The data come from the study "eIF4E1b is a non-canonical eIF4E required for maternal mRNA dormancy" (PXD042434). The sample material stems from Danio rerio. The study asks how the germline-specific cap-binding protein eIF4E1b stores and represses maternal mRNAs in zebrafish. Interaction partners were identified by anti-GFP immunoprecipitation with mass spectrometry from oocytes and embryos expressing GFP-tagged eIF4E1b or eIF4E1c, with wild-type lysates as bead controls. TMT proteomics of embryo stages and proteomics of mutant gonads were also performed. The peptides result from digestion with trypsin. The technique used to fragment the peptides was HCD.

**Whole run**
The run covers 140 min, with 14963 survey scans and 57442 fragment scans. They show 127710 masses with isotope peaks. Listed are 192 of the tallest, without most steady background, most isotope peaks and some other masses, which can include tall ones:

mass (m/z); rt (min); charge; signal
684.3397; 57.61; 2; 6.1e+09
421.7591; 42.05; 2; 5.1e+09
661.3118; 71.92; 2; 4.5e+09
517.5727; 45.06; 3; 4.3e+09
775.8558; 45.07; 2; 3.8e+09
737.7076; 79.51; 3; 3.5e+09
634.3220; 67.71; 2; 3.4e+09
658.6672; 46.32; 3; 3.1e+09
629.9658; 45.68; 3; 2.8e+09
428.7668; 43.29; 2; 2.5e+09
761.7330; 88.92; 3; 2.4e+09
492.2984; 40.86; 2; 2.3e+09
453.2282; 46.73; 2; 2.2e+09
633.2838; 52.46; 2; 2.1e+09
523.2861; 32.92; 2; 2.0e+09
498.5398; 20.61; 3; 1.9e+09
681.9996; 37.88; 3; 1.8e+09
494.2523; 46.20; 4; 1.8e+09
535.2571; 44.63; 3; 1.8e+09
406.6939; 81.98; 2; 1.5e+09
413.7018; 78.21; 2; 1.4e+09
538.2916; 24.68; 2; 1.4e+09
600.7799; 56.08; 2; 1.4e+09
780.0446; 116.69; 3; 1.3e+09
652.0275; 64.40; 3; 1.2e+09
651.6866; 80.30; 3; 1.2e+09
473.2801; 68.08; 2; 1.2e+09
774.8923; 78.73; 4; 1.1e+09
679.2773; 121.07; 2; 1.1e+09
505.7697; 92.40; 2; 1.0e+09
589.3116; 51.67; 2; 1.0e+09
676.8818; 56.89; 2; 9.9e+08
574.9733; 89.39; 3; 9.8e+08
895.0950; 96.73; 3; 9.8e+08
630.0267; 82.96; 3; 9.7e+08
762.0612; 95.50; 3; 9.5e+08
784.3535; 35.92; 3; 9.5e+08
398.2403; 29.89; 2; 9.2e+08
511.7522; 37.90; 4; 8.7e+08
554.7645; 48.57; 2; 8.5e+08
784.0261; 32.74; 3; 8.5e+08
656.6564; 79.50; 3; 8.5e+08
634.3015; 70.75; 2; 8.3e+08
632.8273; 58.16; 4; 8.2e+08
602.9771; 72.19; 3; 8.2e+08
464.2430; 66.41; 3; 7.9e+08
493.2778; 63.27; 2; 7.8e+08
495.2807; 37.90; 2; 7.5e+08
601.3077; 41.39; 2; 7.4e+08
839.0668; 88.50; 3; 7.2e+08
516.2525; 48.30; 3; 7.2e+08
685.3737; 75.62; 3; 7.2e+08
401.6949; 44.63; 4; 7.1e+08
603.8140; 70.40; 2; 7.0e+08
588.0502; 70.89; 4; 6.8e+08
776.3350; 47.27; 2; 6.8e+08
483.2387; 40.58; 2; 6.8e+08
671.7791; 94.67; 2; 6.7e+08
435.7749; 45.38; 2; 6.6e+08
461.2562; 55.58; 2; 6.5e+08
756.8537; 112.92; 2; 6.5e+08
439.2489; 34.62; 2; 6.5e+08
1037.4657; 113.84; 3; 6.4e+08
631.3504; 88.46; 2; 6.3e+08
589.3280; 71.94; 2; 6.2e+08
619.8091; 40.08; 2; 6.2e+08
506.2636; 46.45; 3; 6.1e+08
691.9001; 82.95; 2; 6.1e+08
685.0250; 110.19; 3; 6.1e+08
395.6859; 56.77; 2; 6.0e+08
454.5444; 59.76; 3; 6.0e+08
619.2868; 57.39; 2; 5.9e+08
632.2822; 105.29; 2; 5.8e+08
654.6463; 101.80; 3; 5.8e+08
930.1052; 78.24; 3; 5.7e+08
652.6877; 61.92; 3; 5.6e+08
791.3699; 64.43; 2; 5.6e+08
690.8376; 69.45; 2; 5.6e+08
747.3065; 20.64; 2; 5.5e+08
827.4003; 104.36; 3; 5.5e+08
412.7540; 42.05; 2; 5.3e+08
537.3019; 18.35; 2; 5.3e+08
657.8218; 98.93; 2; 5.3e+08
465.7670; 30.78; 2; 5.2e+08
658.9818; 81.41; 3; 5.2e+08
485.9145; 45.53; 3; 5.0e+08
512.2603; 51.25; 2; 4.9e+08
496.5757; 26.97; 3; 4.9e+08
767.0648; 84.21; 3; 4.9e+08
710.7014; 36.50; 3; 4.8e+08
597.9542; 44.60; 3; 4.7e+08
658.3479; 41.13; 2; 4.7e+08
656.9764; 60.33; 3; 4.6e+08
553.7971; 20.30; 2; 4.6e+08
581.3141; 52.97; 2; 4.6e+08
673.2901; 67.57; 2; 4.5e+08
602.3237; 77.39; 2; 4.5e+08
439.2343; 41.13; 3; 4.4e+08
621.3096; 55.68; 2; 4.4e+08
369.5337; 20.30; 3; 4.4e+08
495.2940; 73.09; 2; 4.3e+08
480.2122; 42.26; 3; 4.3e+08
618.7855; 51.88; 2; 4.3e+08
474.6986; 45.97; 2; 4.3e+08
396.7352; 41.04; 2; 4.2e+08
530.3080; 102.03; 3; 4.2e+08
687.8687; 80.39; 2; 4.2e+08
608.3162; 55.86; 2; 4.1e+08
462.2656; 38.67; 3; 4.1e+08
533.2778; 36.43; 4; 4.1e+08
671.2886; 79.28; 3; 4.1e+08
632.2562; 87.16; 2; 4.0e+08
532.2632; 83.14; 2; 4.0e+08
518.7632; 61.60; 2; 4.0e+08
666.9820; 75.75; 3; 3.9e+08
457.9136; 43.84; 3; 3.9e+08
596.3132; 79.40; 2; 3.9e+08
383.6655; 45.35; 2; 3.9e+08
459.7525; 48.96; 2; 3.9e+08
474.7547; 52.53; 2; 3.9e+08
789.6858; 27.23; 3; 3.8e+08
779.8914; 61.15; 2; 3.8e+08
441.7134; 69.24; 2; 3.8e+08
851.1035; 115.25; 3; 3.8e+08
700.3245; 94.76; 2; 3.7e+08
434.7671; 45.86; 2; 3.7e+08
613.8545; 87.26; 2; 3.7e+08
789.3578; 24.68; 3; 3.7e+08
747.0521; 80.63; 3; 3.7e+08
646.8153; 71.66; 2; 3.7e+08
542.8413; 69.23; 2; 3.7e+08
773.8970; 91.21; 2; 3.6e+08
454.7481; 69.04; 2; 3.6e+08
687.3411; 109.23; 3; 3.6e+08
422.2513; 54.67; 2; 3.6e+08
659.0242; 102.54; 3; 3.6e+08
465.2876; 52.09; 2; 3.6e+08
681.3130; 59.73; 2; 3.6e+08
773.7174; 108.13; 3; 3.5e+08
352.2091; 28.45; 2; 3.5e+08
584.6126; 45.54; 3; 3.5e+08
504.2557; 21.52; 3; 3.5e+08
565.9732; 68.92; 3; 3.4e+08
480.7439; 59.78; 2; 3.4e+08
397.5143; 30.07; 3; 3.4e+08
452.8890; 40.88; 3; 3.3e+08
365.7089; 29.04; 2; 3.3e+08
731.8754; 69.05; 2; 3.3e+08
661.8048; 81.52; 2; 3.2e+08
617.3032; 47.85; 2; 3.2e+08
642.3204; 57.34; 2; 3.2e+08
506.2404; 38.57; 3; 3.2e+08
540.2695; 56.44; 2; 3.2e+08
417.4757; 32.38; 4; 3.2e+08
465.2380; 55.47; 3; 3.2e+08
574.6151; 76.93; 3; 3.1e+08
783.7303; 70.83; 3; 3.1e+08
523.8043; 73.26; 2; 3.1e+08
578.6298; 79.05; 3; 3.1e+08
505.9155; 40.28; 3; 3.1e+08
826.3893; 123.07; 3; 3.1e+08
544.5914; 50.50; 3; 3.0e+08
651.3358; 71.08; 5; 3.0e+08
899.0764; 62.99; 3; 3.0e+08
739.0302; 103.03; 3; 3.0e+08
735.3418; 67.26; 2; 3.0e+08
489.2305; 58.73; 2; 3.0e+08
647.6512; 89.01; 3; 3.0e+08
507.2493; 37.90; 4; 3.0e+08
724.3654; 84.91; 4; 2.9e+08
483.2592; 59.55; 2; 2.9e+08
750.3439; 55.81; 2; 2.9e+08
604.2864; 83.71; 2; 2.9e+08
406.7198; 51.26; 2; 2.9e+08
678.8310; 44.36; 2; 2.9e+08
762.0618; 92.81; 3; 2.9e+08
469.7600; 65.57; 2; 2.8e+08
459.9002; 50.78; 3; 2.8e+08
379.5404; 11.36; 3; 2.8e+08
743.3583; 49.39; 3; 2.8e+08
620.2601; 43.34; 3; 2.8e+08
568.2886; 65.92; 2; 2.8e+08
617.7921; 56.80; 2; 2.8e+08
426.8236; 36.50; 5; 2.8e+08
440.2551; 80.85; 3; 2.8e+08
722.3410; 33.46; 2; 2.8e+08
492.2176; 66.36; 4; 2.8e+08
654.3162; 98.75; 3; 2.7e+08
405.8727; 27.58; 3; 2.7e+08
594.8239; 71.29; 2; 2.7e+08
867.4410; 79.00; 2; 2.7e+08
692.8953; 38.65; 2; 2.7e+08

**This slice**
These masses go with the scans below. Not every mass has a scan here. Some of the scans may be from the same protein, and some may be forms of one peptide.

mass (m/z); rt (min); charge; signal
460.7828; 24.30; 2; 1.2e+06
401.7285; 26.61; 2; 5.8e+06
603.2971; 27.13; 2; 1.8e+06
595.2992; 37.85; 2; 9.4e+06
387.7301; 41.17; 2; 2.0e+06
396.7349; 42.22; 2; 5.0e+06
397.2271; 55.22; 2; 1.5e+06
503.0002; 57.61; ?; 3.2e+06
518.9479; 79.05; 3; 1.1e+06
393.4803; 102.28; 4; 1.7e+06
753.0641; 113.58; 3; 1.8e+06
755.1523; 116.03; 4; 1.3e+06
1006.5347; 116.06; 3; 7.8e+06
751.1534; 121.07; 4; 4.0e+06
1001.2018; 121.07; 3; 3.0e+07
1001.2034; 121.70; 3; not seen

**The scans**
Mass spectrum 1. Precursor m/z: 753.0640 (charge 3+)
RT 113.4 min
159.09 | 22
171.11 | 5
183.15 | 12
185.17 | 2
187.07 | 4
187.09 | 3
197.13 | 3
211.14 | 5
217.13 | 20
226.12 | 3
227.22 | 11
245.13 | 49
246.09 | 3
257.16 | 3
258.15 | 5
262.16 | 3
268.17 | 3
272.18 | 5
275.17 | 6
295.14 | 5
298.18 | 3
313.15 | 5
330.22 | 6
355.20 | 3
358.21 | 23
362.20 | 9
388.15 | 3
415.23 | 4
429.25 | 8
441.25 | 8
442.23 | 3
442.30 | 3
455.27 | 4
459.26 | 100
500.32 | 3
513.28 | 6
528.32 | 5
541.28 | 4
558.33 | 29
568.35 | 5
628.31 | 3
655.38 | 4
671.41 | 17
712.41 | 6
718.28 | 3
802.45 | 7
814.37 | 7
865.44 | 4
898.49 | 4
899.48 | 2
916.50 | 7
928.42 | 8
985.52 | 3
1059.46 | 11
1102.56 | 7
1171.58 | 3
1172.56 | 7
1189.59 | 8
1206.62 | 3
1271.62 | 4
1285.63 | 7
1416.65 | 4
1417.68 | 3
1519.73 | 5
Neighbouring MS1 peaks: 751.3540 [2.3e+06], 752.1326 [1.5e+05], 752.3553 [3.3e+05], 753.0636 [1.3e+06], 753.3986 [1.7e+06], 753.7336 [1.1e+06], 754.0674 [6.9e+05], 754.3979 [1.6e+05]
Annotated peaks:
159.09 → immonium W
171.11 → b2+
183.15 → int(IP-CO)
187.07 → int(GE)
197.13 → int(VP)
211.14 → int(IP)
217.13 → int(PF-CO)
245.13 → int(PF)
246.09 → int(NM)
257.16 → y2-H2O+
258.15 → y2-NH3+
268.17 → b3+
275.17 → y2+
295.14 → int(PSQ-H2O)
298.18 → int(PIS)
313.15 → int(PSQ)
355.20 → int(PISG)
358.21 → int(PFI)
362.20 → y3+
388.15 → int(SGEN)
415.23 → b4+
441.25 → y4-H2O+
442.23 → y4-NH3+
455.27 → int(PFIP)
459.26 → y4+
500.32 → a5+
528.32 → b5+
541.28 → int(PISGW)
558.33 → y5+
568.35 → int(PFIPI)
628.31 → int(PISGWS)
655.38 → int(PFIPIS)
671.41 → y6+
802.45 → y7+
865.44 → y16++
898.49 → y8-H2O+
916.50 → y8+
1102.56 → y10+
1171.58 → y11-H2O+
1172.56 → y11-NH3+
1189.59 → y11+
1519.73 → y14+
Assignment: AVPFIPISGWSGENMIVPSQK
Posterior probability: 99%
Source protein: Elongation factor 1-alpha (eef1a1l3, Q7ZWA1)

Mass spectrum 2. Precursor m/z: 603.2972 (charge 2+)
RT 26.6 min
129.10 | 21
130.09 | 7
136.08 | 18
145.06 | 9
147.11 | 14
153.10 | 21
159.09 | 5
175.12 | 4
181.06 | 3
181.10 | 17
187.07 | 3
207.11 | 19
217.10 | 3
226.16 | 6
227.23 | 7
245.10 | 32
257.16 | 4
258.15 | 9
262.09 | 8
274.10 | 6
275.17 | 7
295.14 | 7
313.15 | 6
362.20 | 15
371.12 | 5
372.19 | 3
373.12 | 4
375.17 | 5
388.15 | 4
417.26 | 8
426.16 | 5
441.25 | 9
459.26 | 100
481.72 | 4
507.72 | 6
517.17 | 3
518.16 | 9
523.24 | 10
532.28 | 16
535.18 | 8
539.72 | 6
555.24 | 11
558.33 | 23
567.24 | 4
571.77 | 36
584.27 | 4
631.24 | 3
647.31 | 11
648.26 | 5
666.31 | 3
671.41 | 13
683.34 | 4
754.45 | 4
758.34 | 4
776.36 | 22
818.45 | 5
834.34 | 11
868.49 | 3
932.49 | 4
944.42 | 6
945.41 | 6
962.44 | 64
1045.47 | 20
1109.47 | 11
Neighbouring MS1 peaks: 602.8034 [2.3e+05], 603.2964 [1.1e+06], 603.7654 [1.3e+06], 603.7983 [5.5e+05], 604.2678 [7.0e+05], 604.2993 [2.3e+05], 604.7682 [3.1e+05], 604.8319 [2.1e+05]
Compared with scan 1, the neutral mass is about 1051.59 Da lighter. Shared peaks include scan 1's y2+, y3+, y4+, y5+ and y6+.
Annotated peaks:
129.10 → y1-H2O+
130.09 → y1-NH3+
145.06 → b2+
147.11 → y1+
257.16 → y2-H2O+
258.15 → y2-NH3+
274.10 → b3+
275.17 → y2+
295.14 → int(PSQ-H2O)
313.15 → int(PSQ)
362.20 → y3+
371.12 → b4-NH3+
375.17 → int(NM[Oxidation]I)
388.15 → b4+
441.25 → y4-H2O+
459.26 → y4+
517.17 → b5-H2O+
518.16 → b5-NH3+
535.18 → b5+
558.33 → y5+
584.27 → b6-CH4SO+
631.24 → b6-NH3+
671.41 → y6+
683.34 → b7-CH4SO+
754.45 → y7-CH4SO+
818.45 → y7+
868.49 → y8-CH4SO+
932.49 → y8+
Assignment: SGENM[Oxidation]IVPSQK
Posterior probability: 99%
Source protein: Elongation factor 1-alpha (eef1a1l3, Q7ZWA1)

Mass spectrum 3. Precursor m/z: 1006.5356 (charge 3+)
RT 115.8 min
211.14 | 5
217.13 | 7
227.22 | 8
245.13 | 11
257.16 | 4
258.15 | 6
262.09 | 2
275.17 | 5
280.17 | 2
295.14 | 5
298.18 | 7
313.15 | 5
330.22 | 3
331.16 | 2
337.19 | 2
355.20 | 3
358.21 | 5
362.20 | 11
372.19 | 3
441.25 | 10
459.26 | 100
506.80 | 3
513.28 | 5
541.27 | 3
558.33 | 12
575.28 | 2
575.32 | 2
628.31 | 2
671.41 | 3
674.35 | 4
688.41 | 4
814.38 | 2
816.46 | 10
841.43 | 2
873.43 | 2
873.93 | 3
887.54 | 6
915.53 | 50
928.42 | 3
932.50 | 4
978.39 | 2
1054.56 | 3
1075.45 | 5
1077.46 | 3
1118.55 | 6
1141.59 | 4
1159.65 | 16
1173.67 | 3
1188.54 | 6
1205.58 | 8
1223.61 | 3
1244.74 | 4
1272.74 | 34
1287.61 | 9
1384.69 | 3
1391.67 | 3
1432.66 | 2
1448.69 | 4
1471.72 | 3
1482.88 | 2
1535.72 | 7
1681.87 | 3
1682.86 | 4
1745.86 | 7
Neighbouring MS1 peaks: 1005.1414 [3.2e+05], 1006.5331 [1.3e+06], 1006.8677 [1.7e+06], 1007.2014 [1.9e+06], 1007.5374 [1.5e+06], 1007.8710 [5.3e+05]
Against scan 2, this peptide measures about 1812.01 Da heavier. Shared peaks include scan 2's y2+, y3+, y4+, y5+, y6+ and y8+.
Annotated peaks:
211.14 → int(IP)
217.13 → int(PF-CO)
245.13 → int(PF)
257.16 → y2-H2O+
258.15 → y2-NH3+
262.09 → int(NM[Oxidation])
275.17 → y2+
280.17 → int(PIS-H2O)
295.14 → int(PSQ-H2O)
298.18 → int(PIS)
313.15 → int(PSQ)
355.20 → int(PISG)
358.21 → int(PFI)
362.20 → y3+
441.25 → y4-H2O+
459.26 → y4+
506.80 → b10++
541.27 → int(PISGW)
558.33 → y5+
575.32 → b5+
628.31 → int(PISGWS)
671.41 → y6+
688.41 → b6+
816.46 → b8+
841.43 → y16-CH4SO++
873.43 → y16++
873.93 → y16++ isotope
887.54 → a9+
915.53 → b9+
932.50 → y8+
1054.56 → y10-CH4SO+
1118.55 → y10+
1141.59 → y11-CH4SO+
1159.65 → b11+
1205.58 → y11+
1244.74 → a12+
1272.74 → b12+
1384.69 → y13-CH4SO+
1391.67 → y12+
1448.69 → y13+
1471.72 → y14-CH4SO+
1482.88 → b14+
1535.72 → y14+
1681.87 → y16-CH4SO+
1682.86 → y16-CH4SO+ isotope
1745.86 → y16+
Assignment: KIGFEIGAVPFIPISGWSGENM[Oxidation]IVPSQK
Posterior probability: 99%
Source protein: Elongation factor 1-alpha (eef1a1l3, Q7ZWA1)

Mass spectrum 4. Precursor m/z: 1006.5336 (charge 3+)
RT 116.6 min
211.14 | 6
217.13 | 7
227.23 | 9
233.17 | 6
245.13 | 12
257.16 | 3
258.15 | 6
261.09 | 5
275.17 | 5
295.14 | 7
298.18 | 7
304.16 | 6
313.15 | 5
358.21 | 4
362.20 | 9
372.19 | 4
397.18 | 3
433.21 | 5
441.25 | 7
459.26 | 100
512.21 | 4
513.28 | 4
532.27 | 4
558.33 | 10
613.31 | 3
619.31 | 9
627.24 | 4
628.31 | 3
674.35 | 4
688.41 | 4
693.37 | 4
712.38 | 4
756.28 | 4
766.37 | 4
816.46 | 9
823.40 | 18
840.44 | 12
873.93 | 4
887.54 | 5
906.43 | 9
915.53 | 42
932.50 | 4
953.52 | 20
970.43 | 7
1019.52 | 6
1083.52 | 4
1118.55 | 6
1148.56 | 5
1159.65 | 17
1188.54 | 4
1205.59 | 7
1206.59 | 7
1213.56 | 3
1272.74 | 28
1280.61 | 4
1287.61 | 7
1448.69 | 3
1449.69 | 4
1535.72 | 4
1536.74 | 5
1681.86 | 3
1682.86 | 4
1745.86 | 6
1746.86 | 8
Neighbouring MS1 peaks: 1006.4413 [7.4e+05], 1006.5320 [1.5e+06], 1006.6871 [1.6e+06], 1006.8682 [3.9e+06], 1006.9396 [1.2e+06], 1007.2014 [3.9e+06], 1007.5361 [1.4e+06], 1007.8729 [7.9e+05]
Same precursor as scan 3. Shared peaks include that scan's y3+, y4+, y5+, y10+, y11+, y13+, y14+ and y16+.
Annotated peaks:
211.14 → int(IP)
217.13 → int(PF-CO)
245.13 → int(PF)
257.16 → y2-H2O+
258.15 → y2-NH3+
275.17 → y2+
295.14 → int(PSQ-H2O)
298.18 → int(PIS)
313.15 → int(PSQ)
358.21 → int(PFI)
362.20 → y3+
441.25 → y4-H2O+
459.26 → y4+
558.33 → y5+
628.31 → int(PISGWS)
688.41 → b6+
816.46 → b8+
887.54 → a9+
915.53 → b9+
1118.55 → y10+
1159.65 → b11+
1205.59 → y11+
1206.59 → y11+ isotope
1272.74 → b12+
1448.69 → y13+
1449.69 → y13+ isotope
1535.72 → y14+
1681.86 → y16-CH4SO+
1682.86 → y16-CH4SO+ isotope
1745.86 → y16+
1746.86 → y16+ isotope
Assignment: KIGFEIGAVPFIPISGWSGENM[Oxidation]IVPSQK
Posterior probability: 99%
Source protein: Elongation factor 1-alpha (eef1a1l3, Q7ZWA1)
Likely interfering peptide: FLSAGHVQIPGNQDDEMYDETMEAMEIM[Oxidation]GFSVEER (4+), giving y2+ 304.16, y3+ 433.21, y4+ 532.27, b6+ 613.31, y5+ 619.31, b7+ 712.38, y6+ 766.37, y7+ 823.40, b8+ 840.44, b9+ 953.52, y8+ 970.43, y9+ 1083.52

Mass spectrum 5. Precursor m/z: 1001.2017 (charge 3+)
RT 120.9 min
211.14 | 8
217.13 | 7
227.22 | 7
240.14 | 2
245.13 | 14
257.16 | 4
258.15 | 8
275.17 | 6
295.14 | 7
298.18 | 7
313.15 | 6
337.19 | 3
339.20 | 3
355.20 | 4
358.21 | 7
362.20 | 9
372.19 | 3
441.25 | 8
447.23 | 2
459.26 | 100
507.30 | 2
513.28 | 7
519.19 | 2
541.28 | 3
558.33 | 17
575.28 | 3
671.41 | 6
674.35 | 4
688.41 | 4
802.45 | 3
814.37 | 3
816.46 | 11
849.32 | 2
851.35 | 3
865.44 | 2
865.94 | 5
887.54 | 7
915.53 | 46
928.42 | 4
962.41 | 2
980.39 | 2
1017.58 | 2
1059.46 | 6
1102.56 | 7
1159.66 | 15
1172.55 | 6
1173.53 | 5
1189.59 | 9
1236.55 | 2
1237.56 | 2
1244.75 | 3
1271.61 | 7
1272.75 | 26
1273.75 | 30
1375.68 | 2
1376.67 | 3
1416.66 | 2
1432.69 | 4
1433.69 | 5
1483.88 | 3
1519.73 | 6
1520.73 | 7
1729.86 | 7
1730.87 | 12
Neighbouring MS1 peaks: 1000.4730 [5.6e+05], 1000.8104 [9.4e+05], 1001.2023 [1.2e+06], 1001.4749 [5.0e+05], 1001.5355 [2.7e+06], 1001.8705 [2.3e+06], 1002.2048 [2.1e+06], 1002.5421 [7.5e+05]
Against scan 4, the neutral mass is about 16.00 Da lighter. The peaks in common include scan 4's b8+, b9+, b11+, b12+, y2+, y3+, y4+ and y5+. Moved by the same mass: that scan's y10+ to 1102.56, y11+ to 1189.59, y13+ to 1432.69, y14+ to 1519.73, y16+ to 1729.86.
Annotated peaks:
211.14 → int(IP)
217.13 → int(PF-CO)
245.13 → int(PF)
257.16 → y2-H2O+
258.15 → y2-NH3+
275.17 → y2+
295.14 → int(PSQ-H2O)
298.18 → int(PIS)
313.15 → int(PSQ)
355.20 → int(PISG)
358.21 → int(PFI)
362.20 → y3+
441.25 → y4-H2O+
447.23 → int(IGFE)
459.26 → y4+
541.28 → int(PISGW)
558.33 → y5+
671.41 → y6+
688.41 → b6+
802.45 → y7+
816.46 → b8+
865.44 → y16++
865.94 → y16++ isotope
887.54 → a9+
915.53 → b9+
1102.56 → y10+
1159.66 → b11+
1189.59 → y11+
1244.75 → a12+
1272.75 → b12+
1273.75 → b12+ isotope
1375.68 → y12+
1376.67 → y12+ isotope
1432.69 → y13+
1433.69 → y13+ isotope
1519.73 → y14+
1520.73 → y14+ isotope
1729.86 → y16+
1730.87 → y16+ isotope
Assignment: KIGFEIGAVPFIPISGWSGENMIVPSQK
Posterior probability: 99%
Source protein: Elongation factor 1-alpha (eef1a1l3, Q7ZWA1)

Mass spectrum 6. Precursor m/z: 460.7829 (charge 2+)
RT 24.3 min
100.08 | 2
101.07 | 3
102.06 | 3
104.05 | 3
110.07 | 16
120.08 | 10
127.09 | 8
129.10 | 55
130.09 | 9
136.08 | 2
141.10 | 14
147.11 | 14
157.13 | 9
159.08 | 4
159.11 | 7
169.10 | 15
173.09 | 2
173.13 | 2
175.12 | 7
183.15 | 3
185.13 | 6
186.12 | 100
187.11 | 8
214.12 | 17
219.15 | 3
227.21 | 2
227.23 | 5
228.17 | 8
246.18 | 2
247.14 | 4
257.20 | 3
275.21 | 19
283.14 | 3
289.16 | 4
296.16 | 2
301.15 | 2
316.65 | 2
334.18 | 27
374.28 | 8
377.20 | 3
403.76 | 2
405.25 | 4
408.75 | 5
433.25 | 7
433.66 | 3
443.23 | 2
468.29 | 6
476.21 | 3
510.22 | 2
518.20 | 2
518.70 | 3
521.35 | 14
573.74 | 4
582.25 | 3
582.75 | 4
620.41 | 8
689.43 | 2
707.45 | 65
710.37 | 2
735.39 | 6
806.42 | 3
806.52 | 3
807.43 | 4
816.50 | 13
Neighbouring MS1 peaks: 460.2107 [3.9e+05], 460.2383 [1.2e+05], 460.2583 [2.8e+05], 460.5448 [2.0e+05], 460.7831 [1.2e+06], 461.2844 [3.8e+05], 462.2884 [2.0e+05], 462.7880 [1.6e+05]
Annotated peaks:
120.08 → immonium F
129.10 → y1-H2O+
130.09 → y1-NH3+
147.11 → y1+
159.11 → int(VS-CO)
169.10 → int(VS-H2O)
186.12 → a2+
187.11 → int(VS)
214.12 → b2+
219.15 → int(VF-CO)
228.17 → int(VK)
247.14 → int(VF)
257.20 → y2-H2O+
275.21 → y2+
283.14 → b3-H2O+
301.15 → b3+
334.18 → int(SVF)
374.28 → y3+
403.76 → y7++
433.25 → int(VSVF)
521.35 → y4+
620.41 → y5+
689.43 → y6-H2O+
707.45 → y6+
806.52 → y7+
Assignment: NVSVFVKK
Posterior probability: 99%
Source protein: Elongation factor 1-alpha (eef1a1l3, Q7ZWA1)

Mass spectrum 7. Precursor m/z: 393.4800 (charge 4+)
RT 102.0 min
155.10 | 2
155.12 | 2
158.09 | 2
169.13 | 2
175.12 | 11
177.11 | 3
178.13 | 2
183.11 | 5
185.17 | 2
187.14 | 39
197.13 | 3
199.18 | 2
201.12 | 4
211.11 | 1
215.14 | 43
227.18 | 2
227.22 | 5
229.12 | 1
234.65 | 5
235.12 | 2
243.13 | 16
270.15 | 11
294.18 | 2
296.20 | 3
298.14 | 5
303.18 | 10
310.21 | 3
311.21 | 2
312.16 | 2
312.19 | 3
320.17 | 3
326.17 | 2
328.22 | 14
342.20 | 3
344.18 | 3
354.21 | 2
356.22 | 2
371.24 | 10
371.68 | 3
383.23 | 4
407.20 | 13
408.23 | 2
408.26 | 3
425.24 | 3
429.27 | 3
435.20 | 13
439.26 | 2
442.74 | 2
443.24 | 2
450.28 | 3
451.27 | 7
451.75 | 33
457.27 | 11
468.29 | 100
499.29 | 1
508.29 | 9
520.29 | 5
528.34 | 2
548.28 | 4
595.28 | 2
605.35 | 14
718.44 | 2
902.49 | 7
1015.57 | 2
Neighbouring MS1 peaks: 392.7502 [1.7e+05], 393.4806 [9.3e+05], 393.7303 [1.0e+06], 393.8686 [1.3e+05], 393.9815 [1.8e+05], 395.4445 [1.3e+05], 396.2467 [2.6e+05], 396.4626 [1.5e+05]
Annotated peaks:
155.12 → int(S[Dehydrated]L-CO)
158.09 → y1-NH3+
175.12 → y1+
183.11 → int(S[Dehydrated]L)
187.14 → a2+
197.13 → b2-H2O+
199.18 → int(LL-CO)
201.12 → int(EV-CO)
211.11 → int(EV-H2O)
215.14 → b2+
227.18 → int(LL)
229.12 → int(EV)
234.65 → y4++
235.12 → int(HP)
243.13 → int(LE)
298.14 → int(LDS[Dehydrated])
303.18 → y5++
310.21 → b3-H2O+
320.17 → int(S[Dehydrated]LH)
328.22 → b3+
342.20 → int(LEV)
354.21 → y3-NH3+
356.22 → int(LLE)
371.24 → y3+
429.27 → a4+
435.20 → int(DS[Dehydrated]LH)
439.26 → b4-H2O+
442.74 → y8-H2O++
443.24 → y8-H2O++ isotope
450.28 → y4-H2O+
451.27 → y4-NH3+
451.75 → y8++
457.27 → b4+
468.29 → y4+
499.29 → y9-H2O++
508.29 → y9++
605.35 → y5+
718.44 → y6+
902.49 → y8+
1015.57 → y9+
Assignment: TLLEVLDS[Dehydrated]LHPPVR
Posterior probability: 50%
Other contenders: TLLEVLD[Dehydrated]SLHPPVR (40%)
The peaks do not settle the modification site.
Source protein: Elongation factor 1-alpha (eef1a1l3, Q7ZWA1)

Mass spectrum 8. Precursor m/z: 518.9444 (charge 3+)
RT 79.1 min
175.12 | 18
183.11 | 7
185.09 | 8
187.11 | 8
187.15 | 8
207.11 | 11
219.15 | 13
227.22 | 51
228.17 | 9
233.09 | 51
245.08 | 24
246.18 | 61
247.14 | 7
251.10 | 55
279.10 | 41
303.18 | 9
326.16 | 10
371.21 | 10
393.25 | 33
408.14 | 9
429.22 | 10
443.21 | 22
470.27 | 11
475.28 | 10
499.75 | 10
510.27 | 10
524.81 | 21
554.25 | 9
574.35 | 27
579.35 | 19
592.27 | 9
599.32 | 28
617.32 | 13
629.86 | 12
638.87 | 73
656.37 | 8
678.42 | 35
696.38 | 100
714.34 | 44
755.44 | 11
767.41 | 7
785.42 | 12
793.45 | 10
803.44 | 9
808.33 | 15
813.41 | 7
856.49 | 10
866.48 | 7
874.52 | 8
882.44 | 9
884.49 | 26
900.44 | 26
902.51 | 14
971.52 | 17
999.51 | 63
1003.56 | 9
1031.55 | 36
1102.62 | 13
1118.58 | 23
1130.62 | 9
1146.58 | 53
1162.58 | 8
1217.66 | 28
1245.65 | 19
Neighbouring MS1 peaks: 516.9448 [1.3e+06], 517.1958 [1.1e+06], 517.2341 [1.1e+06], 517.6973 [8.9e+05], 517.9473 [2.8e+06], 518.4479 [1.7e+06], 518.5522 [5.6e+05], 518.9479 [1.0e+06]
Annotated peaks:
228.17 → y2-H2O+
246.18 → y2+
251.10 → a2+
279.10 → b2+
371.21 → int(VRN[Deamidated])
393.25 → y3+
408.14 → b3+
443.21 → int(DEVV)
470.27 → int(VVRN[Deamidated])
475.28 → y8++
524.81 → y9++
574.35 → y10++
579.35 → y5+
629.86 → y11-H2O++
638.87 → y11++
678.42 → y6+
696.38 → y12++
793.45 → y7+
1162.58 → b10+
Assignment: YDEVVRN[Deamidated]VSVFVK
Posterior probability: 99%
Source protein: Elongation factor 1-alpha (eef1a1l3, Q7ZWA1)

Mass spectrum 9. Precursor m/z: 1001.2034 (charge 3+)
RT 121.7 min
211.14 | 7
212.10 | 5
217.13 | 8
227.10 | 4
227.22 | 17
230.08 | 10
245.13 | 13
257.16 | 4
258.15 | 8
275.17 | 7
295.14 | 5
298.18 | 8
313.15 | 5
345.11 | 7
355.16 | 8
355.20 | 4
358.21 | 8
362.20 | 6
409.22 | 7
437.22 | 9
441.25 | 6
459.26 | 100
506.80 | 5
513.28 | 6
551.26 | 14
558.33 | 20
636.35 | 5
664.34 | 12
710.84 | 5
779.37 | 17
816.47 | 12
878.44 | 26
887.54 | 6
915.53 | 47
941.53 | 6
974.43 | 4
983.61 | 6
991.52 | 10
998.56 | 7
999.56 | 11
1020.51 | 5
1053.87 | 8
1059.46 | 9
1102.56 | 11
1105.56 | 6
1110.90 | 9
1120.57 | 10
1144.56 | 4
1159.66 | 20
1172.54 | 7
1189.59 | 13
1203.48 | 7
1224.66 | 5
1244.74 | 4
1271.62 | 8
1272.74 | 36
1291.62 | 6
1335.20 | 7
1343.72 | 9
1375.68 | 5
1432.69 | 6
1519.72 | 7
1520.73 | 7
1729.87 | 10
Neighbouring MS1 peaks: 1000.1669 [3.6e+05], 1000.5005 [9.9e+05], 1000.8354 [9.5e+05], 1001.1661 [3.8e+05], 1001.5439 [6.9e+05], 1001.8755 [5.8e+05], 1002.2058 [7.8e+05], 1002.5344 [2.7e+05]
The same precursor as scan 5. The peaks in common include scan 5's y4+, y5+, y10+, y11+, y12+, y13+, y14+ and y16+.
Annotated peaks:
211.14 → int(IP)
217.13 → int(PF-CO)
245.13 → int(PF)
257.16 → y2-H2O+
258.15 → y2-NH3+
275.17 → y2+
295.14 → int(PSQ-H2O)
298.18 → int(PIS)
313.15 → int(PSQ)
355.20 → int(PISG)
358.21 → int(PFI)
362.20 → y3+
441.25 → y4-H2O+
459.26 → y4+
506.80 → b10++
558.33 → y5+
816.47 → b8+
887.54 → a9+
915.53 → b9+
1102.56 → y10+
1159.66 → b11+
1189.59 → y11+
1244.74 → a12+
1272.74 → b12+
1375.68 → y12+
1432.69 → y13+
1519.72 → y14+
1520.73 → y14+ isotope
1729.87 → y16+
Assignment: KIGFEIGAVPFIPISGWSGENMIVPSQK
Posterior probability: 99%
Source protein: Elongation factor 1-alpha (eef1a1l3, Q7ZWA1)

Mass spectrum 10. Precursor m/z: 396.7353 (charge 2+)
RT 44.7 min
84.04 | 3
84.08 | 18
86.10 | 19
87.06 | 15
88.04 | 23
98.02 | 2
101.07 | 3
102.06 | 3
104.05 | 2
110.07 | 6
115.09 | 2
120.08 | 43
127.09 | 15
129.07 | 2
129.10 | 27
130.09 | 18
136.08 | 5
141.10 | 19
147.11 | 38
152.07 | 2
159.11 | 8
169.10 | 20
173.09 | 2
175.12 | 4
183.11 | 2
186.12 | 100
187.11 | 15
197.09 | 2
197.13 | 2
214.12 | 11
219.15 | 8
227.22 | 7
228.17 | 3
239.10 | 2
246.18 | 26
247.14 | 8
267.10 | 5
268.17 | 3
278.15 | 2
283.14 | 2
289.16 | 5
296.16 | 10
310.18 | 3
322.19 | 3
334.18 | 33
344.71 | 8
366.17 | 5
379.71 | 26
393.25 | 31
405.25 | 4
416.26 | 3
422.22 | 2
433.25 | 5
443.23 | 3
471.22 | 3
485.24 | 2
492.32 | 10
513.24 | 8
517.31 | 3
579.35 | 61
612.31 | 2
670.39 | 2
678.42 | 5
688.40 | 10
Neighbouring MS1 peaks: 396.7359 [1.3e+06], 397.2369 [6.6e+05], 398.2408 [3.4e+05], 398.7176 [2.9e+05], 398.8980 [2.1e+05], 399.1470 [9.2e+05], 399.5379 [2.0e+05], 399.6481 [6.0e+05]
Against scan 6, the neutral mass is about 128.10 Da lighter. Recurring here: that scan's b2+ and y1+. Shifted by that mass: that scan's y3+ to 246.18 (y2+ here), y4+ to 393.25 (y3+ here), y5+ to 492.32 (y4+ here), y6+ to 579.35 (y5+ here), y7+ to 678.42 (y6+ here).
Annotated peaks:
84.08 → immonium K-NH3
87.06 → a1+
120.08 → immonium F
129.10 → y1-H2O+
130.09 → y1-NH3+
147.11 → y1+
159.11 → int(VS-CO)
169.10 → int(VS-H2O)
186.12 → a2+
187.11 → int(VS)
197.09 → b2-NH3+
214.12 → b2+
219.15 → int(VF-CO)
228.17 → y2-H2O+
246.18 → y2+
247.14 → int(VF)
283.14 → b3-H2O+
334.18 → int(SVF)
393.25 → y3+
433.25 → int(VSVF)
492.32 → y4+
579.35 → y5+
678.42 → y6+
Assignment: NVSVFVK
Posterior probability: 99%
Source protein: Elongation factor 1-alpha (eef1a1l3, Q7ZWA1)

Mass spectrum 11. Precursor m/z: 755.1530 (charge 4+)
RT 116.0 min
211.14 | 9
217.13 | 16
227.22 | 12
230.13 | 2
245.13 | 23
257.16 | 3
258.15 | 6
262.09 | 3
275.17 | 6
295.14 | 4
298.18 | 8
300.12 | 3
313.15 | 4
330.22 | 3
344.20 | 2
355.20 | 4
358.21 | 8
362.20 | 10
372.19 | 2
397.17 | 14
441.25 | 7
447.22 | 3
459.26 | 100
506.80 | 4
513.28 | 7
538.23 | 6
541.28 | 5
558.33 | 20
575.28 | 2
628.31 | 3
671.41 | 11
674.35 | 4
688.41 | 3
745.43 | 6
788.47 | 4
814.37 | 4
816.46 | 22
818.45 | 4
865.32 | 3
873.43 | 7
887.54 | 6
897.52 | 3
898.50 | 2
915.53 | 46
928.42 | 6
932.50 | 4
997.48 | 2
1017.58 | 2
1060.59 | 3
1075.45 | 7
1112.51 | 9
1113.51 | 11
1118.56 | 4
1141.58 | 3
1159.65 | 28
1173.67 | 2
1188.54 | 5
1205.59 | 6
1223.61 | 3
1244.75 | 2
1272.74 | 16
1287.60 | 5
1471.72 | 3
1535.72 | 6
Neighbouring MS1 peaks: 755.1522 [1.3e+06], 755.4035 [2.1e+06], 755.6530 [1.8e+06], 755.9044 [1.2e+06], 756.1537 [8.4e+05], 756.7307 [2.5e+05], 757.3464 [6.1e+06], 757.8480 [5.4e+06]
The same neutral mass as scan 3, at another charge and at about the same time. The peaks in common include that scan's y3+, y4+, y5+, y6+, y10+, y11+, y14+ and y16++.
Annotated peaks:
211.14 → int(IP)
217.13 → int(PF-CO)
230.13 → y4++
245.13 → int(PF)
257.16 → y2-H2O+
258.15 → y2-NH3+
262.09 → int(NM[Oxidation])
275.17 → y2+
295.14 → int(PSQ-H2O)
298.18 → int(PIS)
313.15 → int(PSQ)
344.20 → y3-H2O+
355.20 → int(PISG)
358.21 → int(PFI)
362.20 → y3+
441.25 → y4-H2O+
447.22 → int(IGFE)
459.26 → y4+
506.80 → b10++
541.28 → int(PISGW)
558.33 → y5+
628.31 → int(PISGWS)
671.41 → y6+
745.43 → b7+
788.47 → a8+
816.46 → b8+
818.45 → y7+
873.43 → y16++
887.54 → a9+
897.52 → b9-H2O+
898.50 → b9-NH3+
915.53 → b9+
1118.56 → y10+
1141.58 → y11-CH4SO+
1159.65 → b11+
1205.59 → y11+
1244.75 → a12+
1272.74 → b12+
1471.72 → y14-CH4SO+
1535.72 → y14+
Assignment: KIGFEIGAVPFIPISGWSGENM[Oxidation]IVPSQK
Posterior probability: 99%
Source protein: Elongation factor 1-alpha (eef1a1l3, Q7ZWA1)

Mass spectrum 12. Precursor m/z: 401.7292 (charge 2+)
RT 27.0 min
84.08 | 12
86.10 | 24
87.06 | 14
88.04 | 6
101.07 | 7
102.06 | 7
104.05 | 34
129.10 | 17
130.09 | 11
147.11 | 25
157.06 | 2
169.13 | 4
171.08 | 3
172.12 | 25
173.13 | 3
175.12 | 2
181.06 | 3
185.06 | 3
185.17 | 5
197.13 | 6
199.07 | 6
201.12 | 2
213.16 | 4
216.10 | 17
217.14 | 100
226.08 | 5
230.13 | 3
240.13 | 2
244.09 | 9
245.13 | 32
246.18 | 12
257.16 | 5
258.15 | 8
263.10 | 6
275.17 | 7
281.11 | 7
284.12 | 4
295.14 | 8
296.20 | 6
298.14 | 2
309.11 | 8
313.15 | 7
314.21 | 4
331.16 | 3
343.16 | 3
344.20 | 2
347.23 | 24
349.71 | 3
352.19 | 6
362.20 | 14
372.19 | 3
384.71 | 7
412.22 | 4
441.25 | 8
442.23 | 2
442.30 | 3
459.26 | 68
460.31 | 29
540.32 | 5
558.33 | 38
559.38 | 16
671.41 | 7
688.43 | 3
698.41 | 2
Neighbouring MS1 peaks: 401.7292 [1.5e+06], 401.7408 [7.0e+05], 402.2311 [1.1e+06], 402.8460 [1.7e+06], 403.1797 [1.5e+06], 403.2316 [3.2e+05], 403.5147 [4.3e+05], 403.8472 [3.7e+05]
Against scan 1, the neutral mass is about 1454.73 Da lighter. Shared peaks include that scan's y2+, y3+, y4+, y5+ and y6+.
Annotated peaks:
84.08 → immonium K-NH3
86.10 → immonium L/I
101.07 → immonium Q
104.05 → immonium M
129.10 → y1-H2O+
130.09 → y1-NH3+
147.11 → y1+
169.13 → int(VP-CO)
185.17 → int(IV-CO)
197.13 → int(VP)
213.16 → int(IV)
216.10 → int(SQ)
217.14 → a2+
230.13 → y4++
245.13 → b2+
257.16 → y2-H2O+
258.15 → y2-NH3+
275.17 → y2+
295.14 → int(PSQ-H2O)
313.15 → int(PSQ)
344.20 → y3-H2O+
362.20 → y3+
412.22 → int(VPSQ)
441.25 → y4-H2O+
442.23 → y4-NH3+
459.26 → y4+
540.32 → y5-H2O+
558.33 → y5+
671.41 → y6+
Assignment: MIVPSQK
Posterior probability: 99%
Source protein: Elongation factor 1-alpha (eef1a1l3, Q7ZWA1)

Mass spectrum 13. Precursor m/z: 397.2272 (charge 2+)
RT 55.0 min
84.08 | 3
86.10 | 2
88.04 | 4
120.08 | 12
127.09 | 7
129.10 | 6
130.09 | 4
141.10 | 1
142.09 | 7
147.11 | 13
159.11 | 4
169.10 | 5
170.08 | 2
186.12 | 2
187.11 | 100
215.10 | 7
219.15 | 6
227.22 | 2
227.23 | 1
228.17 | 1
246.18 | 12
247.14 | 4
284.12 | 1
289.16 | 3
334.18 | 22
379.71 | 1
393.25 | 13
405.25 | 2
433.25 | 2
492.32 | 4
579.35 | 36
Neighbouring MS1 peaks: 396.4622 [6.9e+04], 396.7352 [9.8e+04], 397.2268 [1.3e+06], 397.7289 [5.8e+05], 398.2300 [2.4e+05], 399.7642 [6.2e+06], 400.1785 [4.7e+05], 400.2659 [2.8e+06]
Compared with scan 10, the neutral mass is about 0.98 Da heavier. The peaks in common include scan 10's y1+, y2+, y3+, y4+ and y5+. Shifted by that mass: scan 10's b2+ to 215.10.
Annotated peaks:
84.08 → immonium K-NH3
88.04 → a1+
120.08 → immonium F
129.10 → y1-H2O+
130.09 → y1-NH3+
147.11 → y1+
187.11 → a2+
215.10 → b2+
219.15 → int(VF-CO)
228.17 → y2-H2O+
246.18 → y2+
247.14 → int(VF)
284.12 → b3-H2O+
334.18 → int(SVF)
393.25 → y3+
433.25 → int(VSVF)
492.32 → y4+
579.35 → y5+
Assignment: N[Deamidated]VSVFVK
Posterior probability: 98%
Source protein: Elongation factor 1-alpha (eef1a1l3, Q7ZWA1)

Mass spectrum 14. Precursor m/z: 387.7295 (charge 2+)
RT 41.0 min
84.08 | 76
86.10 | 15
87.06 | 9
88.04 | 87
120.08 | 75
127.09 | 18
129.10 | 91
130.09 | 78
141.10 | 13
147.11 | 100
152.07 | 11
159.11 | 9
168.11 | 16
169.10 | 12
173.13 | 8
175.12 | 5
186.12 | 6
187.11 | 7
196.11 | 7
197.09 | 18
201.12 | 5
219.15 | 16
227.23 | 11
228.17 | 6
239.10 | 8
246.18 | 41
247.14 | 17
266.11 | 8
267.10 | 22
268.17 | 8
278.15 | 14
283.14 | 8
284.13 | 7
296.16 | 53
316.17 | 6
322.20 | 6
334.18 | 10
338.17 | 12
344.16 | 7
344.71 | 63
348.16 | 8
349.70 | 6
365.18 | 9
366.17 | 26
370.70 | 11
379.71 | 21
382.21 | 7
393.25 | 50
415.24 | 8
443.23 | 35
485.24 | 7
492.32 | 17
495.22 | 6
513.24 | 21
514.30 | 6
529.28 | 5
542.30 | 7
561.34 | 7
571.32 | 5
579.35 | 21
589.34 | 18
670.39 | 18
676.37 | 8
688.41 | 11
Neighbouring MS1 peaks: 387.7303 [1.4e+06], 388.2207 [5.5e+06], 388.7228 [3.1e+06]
Annotated peaks:
84.08 → immonium K-NH3
87.06 → a1+
120.08 → immonium F
129.10 → y1-H2O+
130.09 → y1-NH3+
147.11 → y1+
186.12 → a2+
196.11 → b2-H2O+
197.09 → b2-NH3+
228.17 → y2-H2O+
246.18 → y2+
266.11 → b3-NH3+
268.17 → int(VS[Dehydrated]V)
283.14 → b3+
316.17 → int(S[Dehydrated]VF)
322.20 → y6-NH3++
365.18 → b4-NH3+
382.21 → b4+
393.25 → y3+
415.24 → int(VS[Dehydrated]VF)
492.32 → y4+
529.28 → b5+
561.34 → y5+
Assignment: NVS[Dehydrated]VFVK
Posterior probability: 40%
Other contenders: anything else (60%)
Source protein: Elongation factor 1-alpha (eef1a1l3, Q7ZWA1), if the peptide is right

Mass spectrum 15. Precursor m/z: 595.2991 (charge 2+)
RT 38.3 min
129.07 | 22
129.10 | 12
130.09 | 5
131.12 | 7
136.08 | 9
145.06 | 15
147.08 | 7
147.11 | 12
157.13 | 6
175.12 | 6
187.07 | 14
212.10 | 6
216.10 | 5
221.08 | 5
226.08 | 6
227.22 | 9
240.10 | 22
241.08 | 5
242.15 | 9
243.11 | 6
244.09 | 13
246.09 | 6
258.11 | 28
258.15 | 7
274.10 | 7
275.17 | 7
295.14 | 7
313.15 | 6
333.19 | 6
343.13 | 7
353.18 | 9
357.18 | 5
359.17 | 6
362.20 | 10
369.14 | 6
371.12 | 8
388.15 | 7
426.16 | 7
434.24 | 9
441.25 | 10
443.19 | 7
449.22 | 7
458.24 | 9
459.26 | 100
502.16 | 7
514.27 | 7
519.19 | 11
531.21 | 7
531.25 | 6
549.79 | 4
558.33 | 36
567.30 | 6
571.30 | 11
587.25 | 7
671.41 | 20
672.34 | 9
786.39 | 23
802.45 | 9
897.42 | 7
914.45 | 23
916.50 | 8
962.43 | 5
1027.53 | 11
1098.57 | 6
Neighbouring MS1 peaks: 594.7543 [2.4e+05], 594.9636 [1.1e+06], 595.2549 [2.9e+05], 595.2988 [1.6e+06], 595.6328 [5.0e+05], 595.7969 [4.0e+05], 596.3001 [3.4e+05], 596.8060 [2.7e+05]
Compared with scan 2, this peptide measures about 16.00 Da lighter. The peaks in common include that scan's b3+, b4+, y1+, y2+, y3+, y4+, y5+ and y6+. Moved by the same mass: that scan's b5+ to 519.19, y7+ to 802.45, y8+ to 916.50.
Annotated peaks:
129.10 → y1-H2O+
130.09 → y1-NH3+
145.06 → b2+
147.11 → y1+
187.07 → int(GE)
216.10 → int(SQ)
226.08 → int(EN-H2O)
244.09 → int(EN)
246.09 → int(NM)
258.15 → y2-NH3+
274.10 → b3+
275.17 → y2+
295.14 → int(PSQ-H2O)
313.15 → int(PSQ)
359.17 → int(NMI)
362.20 → y3+
371.12 → b4-NH3+
388.15 → b4+
441.25 → y4-H2O+
458.24 → int(NMIV)
459.26 → y4+
502.16 → b5-NH3+
514.27 → y9-H2O++
519.19 → b5+
558.33 → y5+
671.41 → y6+
802.45 → y7+
897.42 → b9-H2O+
916.50 → y8+
1027.53 → y9-H2O+
Assignment: SGENMIVPSQK
Posterior probability: 99%
Source protein: Elongation factor 1-alpha (eef1a1l3, Q7ZWA1)

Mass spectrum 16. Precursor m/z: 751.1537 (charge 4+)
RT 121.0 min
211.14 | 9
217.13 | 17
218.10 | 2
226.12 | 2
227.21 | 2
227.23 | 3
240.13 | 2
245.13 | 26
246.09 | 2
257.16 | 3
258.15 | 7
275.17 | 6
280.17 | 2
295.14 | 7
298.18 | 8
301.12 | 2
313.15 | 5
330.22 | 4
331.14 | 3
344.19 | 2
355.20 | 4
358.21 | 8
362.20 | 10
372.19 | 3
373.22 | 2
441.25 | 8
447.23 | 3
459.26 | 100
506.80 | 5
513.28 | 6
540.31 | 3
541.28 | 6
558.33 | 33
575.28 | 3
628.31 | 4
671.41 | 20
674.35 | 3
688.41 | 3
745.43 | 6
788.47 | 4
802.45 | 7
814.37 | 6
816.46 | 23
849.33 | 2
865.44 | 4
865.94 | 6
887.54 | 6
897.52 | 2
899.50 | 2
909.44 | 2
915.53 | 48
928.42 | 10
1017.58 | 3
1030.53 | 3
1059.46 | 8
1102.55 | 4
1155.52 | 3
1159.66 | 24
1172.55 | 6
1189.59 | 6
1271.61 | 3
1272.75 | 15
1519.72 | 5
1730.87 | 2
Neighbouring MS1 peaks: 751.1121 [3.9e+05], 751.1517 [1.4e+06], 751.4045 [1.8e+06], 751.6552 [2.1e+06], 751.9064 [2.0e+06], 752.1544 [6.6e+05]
The same neutral mass as scan 5, at another charge and at about the same time. The peaks in common include scan 5's y4+, y5+, y6+, y7+, y10+, y11+, y14+ and y16++.
Annotated peaks:
211.14 → int(IP)
217.13 → int(PF-CO)
218.10 → int(NM-CO)
245.13 → int(PF)
246.09 → int(NM)
257.16 → y2-H2O+
258.15 → y2-NH3+
275.17 → y2+
280.17 → int(PIS-H2O)
295.14 → int(PSQ-H2O)
298.18 → int(PIS)
301.12 → int(GEN)
313.15 → int(PSQ)
331.14 → int(SGW)
344.19 → y3-H2O+
355.20 → int(PISG)
358.21 → int(PFI)
362.20 → y3+
373.22 → b7++
441.25 → y4-H2O+
447.23 → int(IGFE)
459.26 → y4+
506.80 → b10++
540.31 → y5-H2O+
541.28 → int(PISGW)
558.33 → y5+
628.31 → int(PISGWS)
671.41 → y6+
688.41 → b6+
745.43 → b7+
788.47 → a8+
802.45 → y7+
816.46 → b8+
865.44 → y16++
865.94 → y16++ isotope
887.54 → a9+
897.52 → b9-H2O+
915.53 → b9+
1102.55 → y10+
1159.66 → b11+
1189.59 → y11+
1519.72 → y14+
Assignment: KIGFEIGAVPFIPISGWSGENMIVPSQK
Posterior probability: 99%
Source protein: Elongation factor 1-alpha (eef1a1l3, Q7ZWA1)

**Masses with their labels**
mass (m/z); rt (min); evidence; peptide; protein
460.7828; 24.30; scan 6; NVSVFVKK; eef1a1l3
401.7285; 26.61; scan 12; MIVPSQK; eef1a1l3
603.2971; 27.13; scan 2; SGENM[Oxidation]IVPSQK; eef1a1l3
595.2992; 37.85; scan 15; SGENMIVPSQK; eef1a1l3
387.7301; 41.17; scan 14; NVS[Dehydrated]VFVK (only a guess); eef1a1l3, if the peptide is right
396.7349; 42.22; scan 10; NVSVFVK; eef1a1l3
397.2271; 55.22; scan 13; N[Deamidated]VSVFVK; eef1a1l3
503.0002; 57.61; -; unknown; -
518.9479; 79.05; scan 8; YDEVVRN[Deamidated]VSVFVK; eef1a1l3
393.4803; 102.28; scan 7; TLLEVLDS[Dehydrated]LHPPVR (site uncertain); eef1a1l3
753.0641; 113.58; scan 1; AVPFIPISGWSGENMIVPSQK; eef1a1l3
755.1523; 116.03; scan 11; KIGFEIGAVPFIPISGWSGENM[Oxidation]IVPSQK; eef1a1l3
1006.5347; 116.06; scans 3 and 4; KIGFEIGAVPFIPISGWSGENM[Oxidation]IVPSQK; eef1a1l3
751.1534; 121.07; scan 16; KIGFEIGAVPFIPISGWSGENMIVPSQK; eef1a1l3
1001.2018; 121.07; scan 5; KIGFEIGAVPFIPISGWSGENMIVPSQK; eef1a1l3
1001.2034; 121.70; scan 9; KIGFEIGAVPFIPISGWSGENMIVPSQK; eef1a1l3

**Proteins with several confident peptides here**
- Scans 1, 2, 3, 4, 5, 6, 7, 8, 9, 10, 11, 12, 13, 15 and 16: 8 peptides of Elongation factor 1-alpha (eef1a1l3, Q7ZWA1). These scans cover residues 192-232 and 252-265 of its 483 residues. Scan 14 may belong here too.